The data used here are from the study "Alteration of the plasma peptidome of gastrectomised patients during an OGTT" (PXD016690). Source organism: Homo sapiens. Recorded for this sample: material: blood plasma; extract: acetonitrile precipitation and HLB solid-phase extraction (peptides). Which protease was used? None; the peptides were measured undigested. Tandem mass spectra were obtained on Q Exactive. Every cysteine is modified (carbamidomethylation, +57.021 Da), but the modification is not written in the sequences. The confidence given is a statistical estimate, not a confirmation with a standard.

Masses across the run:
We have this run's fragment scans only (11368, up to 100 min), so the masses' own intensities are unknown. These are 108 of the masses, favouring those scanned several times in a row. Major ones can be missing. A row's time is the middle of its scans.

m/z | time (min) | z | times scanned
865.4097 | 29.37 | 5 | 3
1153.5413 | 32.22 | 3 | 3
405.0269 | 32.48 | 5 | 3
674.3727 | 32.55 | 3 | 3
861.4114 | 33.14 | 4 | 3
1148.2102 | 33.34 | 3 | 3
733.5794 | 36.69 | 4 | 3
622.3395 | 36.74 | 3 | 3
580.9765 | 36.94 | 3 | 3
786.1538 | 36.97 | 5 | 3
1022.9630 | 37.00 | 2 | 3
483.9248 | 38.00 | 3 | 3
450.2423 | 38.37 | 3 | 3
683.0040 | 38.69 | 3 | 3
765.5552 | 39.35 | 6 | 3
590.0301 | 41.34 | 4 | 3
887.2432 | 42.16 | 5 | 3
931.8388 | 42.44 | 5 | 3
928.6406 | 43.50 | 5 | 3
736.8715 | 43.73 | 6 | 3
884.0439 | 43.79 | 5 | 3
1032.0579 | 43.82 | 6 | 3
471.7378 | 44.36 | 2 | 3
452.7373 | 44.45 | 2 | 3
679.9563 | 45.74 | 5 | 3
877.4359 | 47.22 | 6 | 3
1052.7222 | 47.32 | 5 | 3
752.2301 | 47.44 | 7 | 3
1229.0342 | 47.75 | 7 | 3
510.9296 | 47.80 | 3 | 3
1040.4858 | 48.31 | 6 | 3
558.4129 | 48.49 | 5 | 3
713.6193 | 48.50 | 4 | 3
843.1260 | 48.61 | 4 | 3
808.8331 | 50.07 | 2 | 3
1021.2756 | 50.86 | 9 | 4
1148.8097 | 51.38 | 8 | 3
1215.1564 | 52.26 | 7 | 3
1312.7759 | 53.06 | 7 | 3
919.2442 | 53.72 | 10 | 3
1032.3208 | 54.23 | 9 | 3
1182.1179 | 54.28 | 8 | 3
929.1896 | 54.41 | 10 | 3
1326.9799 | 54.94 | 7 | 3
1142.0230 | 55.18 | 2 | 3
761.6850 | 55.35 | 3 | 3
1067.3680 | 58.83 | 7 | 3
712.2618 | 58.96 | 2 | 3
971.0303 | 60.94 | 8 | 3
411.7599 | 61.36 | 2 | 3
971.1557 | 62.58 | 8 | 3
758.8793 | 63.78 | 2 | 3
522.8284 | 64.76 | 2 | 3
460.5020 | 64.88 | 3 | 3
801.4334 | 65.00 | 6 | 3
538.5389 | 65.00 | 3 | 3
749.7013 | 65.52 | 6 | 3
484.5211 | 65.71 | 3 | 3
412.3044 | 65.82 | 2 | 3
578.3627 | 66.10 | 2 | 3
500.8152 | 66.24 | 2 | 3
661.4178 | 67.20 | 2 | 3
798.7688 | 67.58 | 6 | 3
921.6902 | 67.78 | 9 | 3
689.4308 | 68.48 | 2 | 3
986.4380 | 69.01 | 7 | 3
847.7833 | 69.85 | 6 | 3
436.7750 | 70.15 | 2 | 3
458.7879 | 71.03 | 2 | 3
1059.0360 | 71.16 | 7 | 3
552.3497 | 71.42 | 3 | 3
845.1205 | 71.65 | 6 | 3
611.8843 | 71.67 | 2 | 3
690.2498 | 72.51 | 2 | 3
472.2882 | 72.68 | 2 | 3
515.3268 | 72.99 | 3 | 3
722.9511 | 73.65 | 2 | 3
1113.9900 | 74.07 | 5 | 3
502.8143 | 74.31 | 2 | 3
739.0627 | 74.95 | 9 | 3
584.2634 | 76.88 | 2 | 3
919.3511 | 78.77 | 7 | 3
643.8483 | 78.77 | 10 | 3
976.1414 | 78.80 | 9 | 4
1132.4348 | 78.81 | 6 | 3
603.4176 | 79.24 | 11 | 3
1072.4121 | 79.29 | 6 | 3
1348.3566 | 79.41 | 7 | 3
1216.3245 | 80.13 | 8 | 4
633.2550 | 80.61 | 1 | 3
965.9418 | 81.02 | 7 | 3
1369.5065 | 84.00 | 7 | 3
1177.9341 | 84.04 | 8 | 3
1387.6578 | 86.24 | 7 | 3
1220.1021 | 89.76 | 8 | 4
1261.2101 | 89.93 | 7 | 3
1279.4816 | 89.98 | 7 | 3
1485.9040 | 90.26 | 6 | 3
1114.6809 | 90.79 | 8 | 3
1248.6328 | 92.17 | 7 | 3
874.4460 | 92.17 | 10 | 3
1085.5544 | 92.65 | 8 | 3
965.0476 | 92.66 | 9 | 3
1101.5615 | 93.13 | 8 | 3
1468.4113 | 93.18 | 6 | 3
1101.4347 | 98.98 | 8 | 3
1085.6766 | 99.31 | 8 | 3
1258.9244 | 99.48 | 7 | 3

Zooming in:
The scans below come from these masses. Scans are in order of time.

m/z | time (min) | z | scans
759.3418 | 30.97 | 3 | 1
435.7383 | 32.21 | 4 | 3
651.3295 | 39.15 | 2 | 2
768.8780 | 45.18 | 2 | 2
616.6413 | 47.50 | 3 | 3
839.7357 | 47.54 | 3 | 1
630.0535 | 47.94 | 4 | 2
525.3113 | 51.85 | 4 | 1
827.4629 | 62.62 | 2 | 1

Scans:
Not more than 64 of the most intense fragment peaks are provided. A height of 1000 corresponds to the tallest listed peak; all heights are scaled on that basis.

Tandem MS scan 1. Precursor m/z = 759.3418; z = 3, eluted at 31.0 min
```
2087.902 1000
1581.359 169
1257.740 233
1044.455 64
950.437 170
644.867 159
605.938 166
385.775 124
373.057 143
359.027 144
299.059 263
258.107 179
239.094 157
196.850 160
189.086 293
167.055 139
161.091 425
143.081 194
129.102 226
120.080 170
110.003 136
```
Leading candidate: TSTSRSRQLSLCDDYEEQT (possible) or TSSTSYNRGDSTFESKSYKM (unlikely)
More than one sequence is compatible with the scan.
Explained peaks for the first candidate:
```
2087.902 1000 [y17]
1581.359 169 [?]
1257.740 233 [?]
1044.455 64 [y17++]
950.437 170 [b16++]
644.867 159 [?]
605.938 166 [?]
385.775 124 [?]
373.057 143 [?]
359.027 144 [?]
299.059 263 [?]
258.107 179 [EQ internal]
239.094 157 [?]
196.850 160 [?]
189.086 293 [b2]
167.055 139 [?]
161.091 425 [a2]
143.081 194 [?]
129.102 226 [?]
120.080 170 [?]
110.003 136 [?]
```

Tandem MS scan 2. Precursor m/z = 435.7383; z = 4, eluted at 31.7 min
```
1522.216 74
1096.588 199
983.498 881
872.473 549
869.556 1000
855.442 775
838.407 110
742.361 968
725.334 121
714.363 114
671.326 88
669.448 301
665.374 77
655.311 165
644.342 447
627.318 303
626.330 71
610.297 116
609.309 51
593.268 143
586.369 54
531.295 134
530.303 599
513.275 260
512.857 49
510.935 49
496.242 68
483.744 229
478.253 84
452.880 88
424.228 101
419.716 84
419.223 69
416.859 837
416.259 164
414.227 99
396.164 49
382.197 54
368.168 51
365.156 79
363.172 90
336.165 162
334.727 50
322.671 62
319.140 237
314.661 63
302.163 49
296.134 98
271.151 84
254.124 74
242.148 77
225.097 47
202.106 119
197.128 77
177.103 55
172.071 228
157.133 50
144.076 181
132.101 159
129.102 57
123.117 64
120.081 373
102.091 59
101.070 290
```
Leading candidate: NGFKSHALQLNNRQI (confident)
Explained peaks:
```
1522.216 74 [?]
1096.588 199 [b10]
983.498 881 [b9]
872.473 549 [?]
869.556 1000 [?]
855.442 775 [b8]
838.407 110 [b8-NH3]
742.361 968 [b7]
725.334 121 [b7-NH3]
714.363 114 [a7]
671.326 88 [b6]
669.448 301 [?]
665.374 77 [?]
655.311 165 [?]
644.342 447 [y5]
627.318 303 [y5-NH3]
626.330 71 [?]
610.297 116 [?]
609.309 51 [?]
593.268 143 [?]
586.369 54 [?]
531.295 134 [?]
530.303 599 [y4]
513.275 260 [y4-NH3]
512.857 49 [?]
510.935 49 [?]
496.242 68 [?]
483.744 229 [b9-NH3++]
478.253 84 [?]
452.880 88 [?]
424.228 101 [KSHA internal]
419.716 84 [b8-NH3++]
419.223 69 [b8-H2O++]
416.859 837 [?]
416.259 164 [y3]
414.227 99 [?]
396.164 49 [?]
382.197 54 [?]
368.168 51 [?]
365.156 79 [?]
363.172 90 [b7-NH3++]
336.165 162 [b6++]
334.727 50 [?]
322.671 62 [y5++]
319.140 237 [b3]
314.661 63 [?]
302.163 49 [?]
296.134 98 [SHA internal]
271.151 84 [NR internal]
254.124 74 [?]
242.148 77 [y2-H2O]
225.097 47 [SH internal]
202.106 119 [?]
197.128 77 [?]
177.103 55 [?]
172.071 228 [b2]
157.133 50 [?]
144.076 181 [a2]
132.101 159 [y1]
129.102 57 [?]
123.117 64 [?]
120.081 373 [F immonium]
102.091 59 [?]
101.070 290 [Q immonium]
```

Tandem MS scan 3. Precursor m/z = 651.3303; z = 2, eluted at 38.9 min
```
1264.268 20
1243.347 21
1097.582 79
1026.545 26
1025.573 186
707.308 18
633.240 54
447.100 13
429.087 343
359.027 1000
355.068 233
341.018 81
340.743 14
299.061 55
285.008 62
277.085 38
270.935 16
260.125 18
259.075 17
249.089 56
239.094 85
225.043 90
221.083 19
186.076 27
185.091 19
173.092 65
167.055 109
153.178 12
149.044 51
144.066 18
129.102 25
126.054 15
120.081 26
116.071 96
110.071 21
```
Leading candidate: M[Oxidation]EPLGRQLTSGP (probable)
Explained peaks:
```
1264.268 20 [?]
1243.347 21 [?]
1097.582 79 [?]
1026.545 26 [?]
1025.573 186 [y10]
707.308 18 [?]
633.240 54 [?]
447.100 13 [?]
429.087 343 [?]
359.027 1000 [?]
355.068 233 [?]
341.018 81 [?]
340.743 14 [?]
299.061 55 [?]
285.008 62 [?]
277.085 38 [b2]
270.935 16 [?]
260.125 18 [y3]
259.075 17 [b2-H2O]
249.089 56 [a2]
239.094 85 [?]
225.043 90 [?]
221.083 19 [?]
186.076 27 [?]
185.091 19 [?]
173.092 65 [y2]
167.055 109 [?]
153.178 12 [?]
149.044 51 [?]
144.066 18 [?]
129.102 25 [?]
126.054 15 [?]
120.081 26 [?]
116.071 96 [y1]
110.071 21 [?]
```

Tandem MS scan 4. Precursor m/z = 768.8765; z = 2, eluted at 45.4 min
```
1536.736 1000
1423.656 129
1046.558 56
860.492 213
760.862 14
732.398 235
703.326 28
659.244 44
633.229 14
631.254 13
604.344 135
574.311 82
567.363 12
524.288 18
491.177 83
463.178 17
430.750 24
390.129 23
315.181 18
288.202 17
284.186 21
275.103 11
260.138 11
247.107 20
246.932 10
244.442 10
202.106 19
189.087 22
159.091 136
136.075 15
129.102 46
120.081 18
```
Leading candidate: [Gln->pyro-Glu]-QYDTWKQSTQRL (confident)
Explained peaks:
```
1536.736 1000 [prec]
1423.656 129 [?]
1046.558 56 [?]
860.492 213 [y7]
760.862 14 [?]
732.398 235 [y6]
703.326 28 [b11++]
659.244 44 [b5-H2O]
633.229 14 [?]
631.254 13 [?]
604.344 135 [y5]
574.311 82 [y9++]
567.363 12 [?]
524.288 18 [?]
491.177 83 [b4]
463.178 17 [a4]
430.750 24 [y7++]
390.129 23 [b3]
315.181 18 [WK internal]
288.202 17 [y2]
284.186 21 [?]
275.103 11 [b2]
260.138 11 [?]
247.107 20 [a2]
246.932 10 [?]
244.442 10 [?]
202.106 19 [?]
189.087 22 [ST internal]
159.091 136 [W immonium]
136.075 15 [Y immonium]
129.102 46 [?]
120.081 18 [?]
```

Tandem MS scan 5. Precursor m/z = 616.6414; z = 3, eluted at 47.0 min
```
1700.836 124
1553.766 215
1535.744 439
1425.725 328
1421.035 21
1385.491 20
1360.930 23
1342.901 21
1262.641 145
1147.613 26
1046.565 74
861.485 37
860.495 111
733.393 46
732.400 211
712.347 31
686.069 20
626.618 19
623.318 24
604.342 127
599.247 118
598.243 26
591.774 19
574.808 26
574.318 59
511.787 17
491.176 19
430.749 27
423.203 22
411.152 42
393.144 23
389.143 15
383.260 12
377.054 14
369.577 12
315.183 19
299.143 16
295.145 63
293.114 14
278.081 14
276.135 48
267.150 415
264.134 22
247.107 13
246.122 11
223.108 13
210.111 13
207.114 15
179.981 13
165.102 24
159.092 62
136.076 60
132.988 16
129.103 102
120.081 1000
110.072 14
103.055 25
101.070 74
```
Compared with scan 4, this peptide measures about 311.16 Da heavier. The peaks in common include scan 4's y5, y6, y7, y7++ and y9++.
Leading candidate: FFQYDTWKQSTQRL (confident)
Explained peaks:
```
1700.836 124 [y13]
1553.766 215 [y12]
1535.744 439 [y12-H2O]
1425.725 328 [y11]
1421.035 21 [?]
1385.491 20 [?]
1360.930 23 [?]
1342.901 21 [?]
1262.641 145 [y10]
1147.613 26 [y9]
1046.565 74 [y8]
861.485 37 [?]
860.495 111 [y7]
733.393 46 [?]
732.400 211 [y6]
712.347 31 [?]
686.069 20 [?]
626.618 19 [?]
623.318 24 [y10-NH3++]
604.342 127 [y5]
599.247 118 [?]
598.243 26 [?]
591.774 19 [?]
574.808 26 [?]
574.318 59 [y9++]
511.787 17 [?]
491.176 19 [?]
430.749 27 [y7++]
423.203 22 [b3]
411.152 42 [?]
393.144 23 [?]
389.143 15 [?]
383.260 12 [?]
377.054 14 [?]
369.577 12 [?]
315.183 19 [WK internal]
299.143 16 [?]
295.145 63 [b2]
293.114 14 [?]
278.081 14 [?]
276.135 48 [FQ internal]
267.150 415 [a2]
264.134 22 [?]
247.107 13 [?]
246.122 11 [?]
223.108 13 [?]
210.111 13 [?]
207.114 15 [?]
179.981 13 [?]
165.102 24 [?]
159.092 62 [W immonium]
136.076 60 [Y immonium]
132.988 16 [?]
129.103 102 [?]
120.081 1000 [F immonium]
110.072 14 [?]
103.055 25 [?]
101.070 74 [Q immonium]
```

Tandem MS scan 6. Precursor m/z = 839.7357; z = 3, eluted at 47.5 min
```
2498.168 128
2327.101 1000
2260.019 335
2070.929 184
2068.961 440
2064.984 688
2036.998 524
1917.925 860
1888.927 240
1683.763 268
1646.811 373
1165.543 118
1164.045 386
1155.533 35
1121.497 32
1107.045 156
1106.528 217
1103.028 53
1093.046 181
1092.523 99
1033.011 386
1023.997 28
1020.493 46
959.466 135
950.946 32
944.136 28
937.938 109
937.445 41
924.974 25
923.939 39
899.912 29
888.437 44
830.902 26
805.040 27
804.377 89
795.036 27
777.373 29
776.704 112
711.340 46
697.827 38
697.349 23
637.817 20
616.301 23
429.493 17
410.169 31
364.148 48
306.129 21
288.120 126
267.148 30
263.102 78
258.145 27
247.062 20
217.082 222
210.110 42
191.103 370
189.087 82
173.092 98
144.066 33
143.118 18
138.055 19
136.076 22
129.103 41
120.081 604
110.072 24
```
Leading candidate: SGIGTLDGFRHRHPDEAAFFDTA (probable)
Explained peaks:
```
2498.168 128 [?]
2327.101 1000 [b21]
2260.019 335 [y20]
2070.929 184 [?]
2068.961 440 [?]
2064.984 688 [b19]
2036.998 524 [a19]
1917.925 860 [b18]
1888.927 240 [?]
1683.763 268 [?]
1646.811 373 [b15]
1165.543 118 [?]
1164.045 386 [b21++]
1155.533 35 [b21-NH3++]
1121.497 32 [?]
1107.045 156 [?]
1106.528 217 [b20++]
1103.028 53 [?]
1093.046 181 [?]
1092.523 99 [?]
1033.011 386 [b19++]
1023.997 28 [b19-H2O++]
1020.493 46 [?]
959.466 135 [b18++]
950.946 32 [b18-NH3++]
944.136 28 [?]
937.938 109 [?]
937.445 41 [y16++]
924.974 25 [?]
923.939 39 [b17++]
899.912 29 [y15-H2O++]
888.437 44 [b16++]
830.902 26 [?]
805.040 27 [?]
804.377 89 [?]
795.036 27 [?]
777.373 29 [?]
776.704 112 [?]
711.340 46 [?]
697.827 38 [?]
697.349 23 [?]
637.817 20 [?]
616.301 23 [?]
429.493 17 [?]
410.169 31 [FFD internal]
364.148 48 [FDT internal]
306.129 21 [y3]
288.120 126 [y3-H2O]
267.148 30 [?]
263.102 78 [FD internal]
258.145 27 [b3]
247.062 20 [?]
217.082 222 [DT internal]
210.110 42 [?]
191.103 370 [y2]
189.087 82 [DT-CO internal]
173.092 98 [y2-H2O]
144.066 33 [?]
143.118 18 [?]
138.055 19 [?]
136.076 22 [?]
129.103 41 [?]
120.081 604 [F immonium]
110.072 24 [H immonium]
```

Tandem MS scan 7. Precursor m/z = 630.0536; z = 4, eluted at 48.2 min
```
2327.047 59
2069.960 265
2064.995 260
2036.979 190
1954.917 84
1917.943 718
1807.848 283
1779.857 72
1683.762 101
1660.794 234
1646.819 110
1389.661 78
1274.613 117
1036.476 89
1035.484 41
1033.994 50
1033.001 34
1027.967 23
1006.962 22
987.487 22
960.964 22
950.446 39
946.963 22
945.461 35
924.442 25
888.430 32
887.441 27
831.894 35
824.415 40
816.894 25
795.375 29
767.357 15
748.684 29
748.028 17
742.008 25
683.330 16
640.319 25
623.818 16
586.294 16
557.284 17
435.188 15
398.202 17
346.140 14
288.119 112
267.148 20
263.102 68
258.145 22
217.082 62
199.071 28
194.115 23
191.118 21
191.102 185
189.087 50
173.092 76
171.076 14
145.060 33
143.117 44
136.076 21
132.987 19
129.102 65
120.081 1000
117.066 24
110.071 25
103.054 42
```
Same neutral mass as scan 6, in a different charge state. Recurring here: that scan's b3, b15, b16++, b18, b19, b19++ and y2.
Leading candidate: SGIGTLDGFRHRHPDEAAFFDTA (probable)
Explained peaks:
```
2327.047 59 [?]
2069.960 265 [?]
2064.995 260 [b19]
2036.979 190 [?]
1954.917 84 [?]
1917.943 718 [b18]
1807.848 283 [?]
1779.857 72 [?]
1683.762 101 [?]
1660.794 234 [?]
1646.819 110 [b15]
1389.661 78 [?]
1274.613 117 [?]
1036.476 89 [?]
1035.484 41 [?]
1033.994 50 [?]
1033.001 34 [b19++]
1027.967 23 [?]
1006.962 22 [?]
987.487 22 [b10-NH3]
960.964 22 [?]
950.446 39 [?]
946.963 22 [?]
945.461 35 [?]
924.442 25 [?]
888.430 32 [b16++]
887.441 27 [?]
831.894 35 [?]
824.415 40 [?]
816.894 25 [?]
795.375 29 [?]
767.357 15 [?]
748.684 29 [?]
748.028 17 [?]
742.008 25 [?]
683.330 16 [b8-H2O]
640.319 25 [?]
623.818 16 [?]
586.294 16 [?]
557.284 17 [?]
435.188 15 [y4-H2O]
398.202 17 [b5-H2O]
346.140 14 [?]
288.119 112 [y3-H2O]
267.148 20 [?]
263.102 68 [FD internal]
258.145 22 [b3]
217.082 62 [DT internal]
199.071 28 [DT-H2O internal]
194.115 23 [?]
191.118 21 [?]
191.102 185 [y2]
189.087 50 [DT-CO internal]
173.092 76 [y2-H2O]
171.076 14 [?]
145.060 33 [b2]
143.117 44 [?]
136.076 21 [?]
132.987 19 [?]
129.102 65 [?]
120.081 1000 [F immonium]
117.066 24 [a2]
110.071 25 [H immonium]
103.054 42 [?]
```

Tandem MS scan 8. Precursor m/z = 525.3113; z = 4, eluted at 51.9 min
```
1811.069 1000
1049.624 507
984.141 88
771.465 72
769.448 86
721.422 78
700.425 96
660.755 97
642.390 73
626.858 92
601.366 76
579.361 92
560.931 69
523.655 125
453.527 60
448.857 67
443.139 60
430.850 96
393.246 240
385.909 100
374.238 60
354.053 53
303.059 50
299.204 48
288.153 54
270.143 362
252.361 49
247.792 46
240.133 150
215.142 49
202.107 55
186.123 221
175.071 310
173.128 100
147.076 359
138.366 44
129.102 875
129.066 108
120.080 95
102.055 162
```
Leading candidate: SSLLEKGLDGAKKAVGGLGKLG (probable)
Explained peaks:
```
1811.069 1000 [y19]
1049.624 507 [?]
984.141 88 [?]
771.465 72 [y9]
769.448 86 [?]
721.422 78 [?]
700.425 96 [y8]
660.755 97 [?]
642.390 73 [?]
626.858 92 [y14-H2O++]
601.366 76 [y7]
579.361 92 [?]
560.931 69 [?]
523.655 125 [y17+++]
453.527 60 [?]
448.857 67 [?]
443.139 60 [?]
430.850 96 [?]
393.246 240 [?]
385.909 100 [y13+++]
374.238 60 [y4]
354.053 53 [?]
303.059 50 [?]
299.204 48 [y3-H2O]
288.153 54 [b3]
270.143 362 [b3-H2O]
252.361 49 [?]
247.792 46 [?]
240.133 150 [?]
215.142 49 [?]
202.107 55 [?]
186.123 221 [KG internal]
175.071 310 [b2]
173.128 100 [?]
147.076 359 [a2]
138.366 44 [?]
129.102 875 [?]
129.066 108 [GA internal]
120.080 95 [?]
102.055 162 [E immonium]
```

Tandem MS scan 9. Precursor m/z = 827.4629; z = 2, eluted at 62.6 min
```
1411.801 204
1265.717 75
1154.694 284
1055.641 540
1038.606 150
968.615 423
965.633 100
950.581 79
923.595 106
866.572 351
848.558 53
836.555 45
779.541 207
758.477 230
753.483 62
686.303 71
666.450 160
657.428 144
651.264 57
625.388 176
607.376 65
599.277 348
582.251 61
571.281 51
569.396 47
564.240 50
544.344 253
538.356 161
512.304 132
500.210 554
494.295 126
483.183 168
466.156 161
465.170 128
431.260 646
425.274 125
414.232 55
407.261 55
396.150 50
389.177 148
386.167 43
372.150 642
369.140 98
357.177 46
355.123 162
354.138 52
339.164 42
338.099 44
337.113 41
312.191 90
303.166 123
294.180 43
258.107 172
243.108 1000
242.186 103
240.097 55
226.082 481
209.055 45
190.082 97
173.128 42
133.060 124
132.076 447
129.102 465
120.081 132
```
Leading candidate: NQEQVSPLTLLKLGN (confident)
Explained peaks:
```
1411.801 204 [y13]
1265.717 75 [?]
1154.694 284 [?]
1055.641 540 [y10]
1038.606 150 [?]
968.615 423 [y9]
965.633 100 [?]
950.581 79 [?]
923.595 106 [?]
866.572 351 [?]
848.558 53 [?]
836.555 45 [?]
779.541 207 [?]
758.477 230 [y7]
753.483 62 [?]
686.303 71 [b6]
666.450 160 [PLTLLK internal]
657.428 144 [y6]
651.264 57 [?]
625.388 176 [?]
607.376 65 [?]
599.277 348 [b5]
582.251 61 [b5-NH3]
571.281 51 [a5]
569.396 47 [?]
564.240 50 [?]
544.344 253 [y5]
538.356 161 [PLTLL internal]
512.304 132 [?]
500.210 554 [b4]
494.295 126 [?]
483.183 168 [b4-NH3]
466.156 161 [?]
465.170 128 [?]
431.260 646 [y4]
425.274 125 [PLTL internal]
414.232 55 [y4-NH3]
407.261 55 [?]
396.150 50 [?]
389.177 148 [?]
386.167 43 [QEQ internal]
372.150 642 [b3]
369.140 98 [?]
357.177 46 [EQV internal]
355.123 162 [b3-NH3]
354.138 52 [b3-H2O]
339.164 42 [EQV-H2O internal]
338.099 44 [?]
337.113 41 [?]
312.191 90 [PLT internal]
303.166 123 [y3]
294.180 43 [PLT-H2O internal]
258.107 172 [QE internal]
243.108 1000 [b2]
242.186 103 [LK internal]
240.097 55 [QE-H2O internal]
226.082 481 [b2-NH3]
209.055 45 [?]
190.082 97 [y2]
173.128 42 [?]
133.060 124 [y1]
132.076 447 [?]
129.102 465 [?]
120.081 132 [?]
```

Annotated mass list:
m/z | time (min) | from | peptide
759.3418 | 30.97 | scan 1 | TSTSRSRQLSLCDDYEEQT (uncertain)
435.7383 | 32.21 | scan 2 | NGFKSHALQLNNRQI
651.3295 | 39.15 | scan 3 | M[Oxidation]EPLGRQLTSGP
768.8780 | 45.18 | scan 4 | [Gln->pyro-Glu]-QYDTWKQSTQRL
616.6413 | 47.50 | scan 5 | FFQYDTWKQSTQRL
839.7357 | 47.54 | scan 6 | SGIGTLDGFRHRHPDEAAFFDTA
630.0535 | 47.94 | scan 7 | SGIGTLDGFRHRHPDEAAFFDTA
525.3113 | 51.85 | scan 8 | SSLLEKGLDGAKKAVGGLGKLG
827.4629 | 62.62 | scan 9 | NQEQVSPLTLLKLGN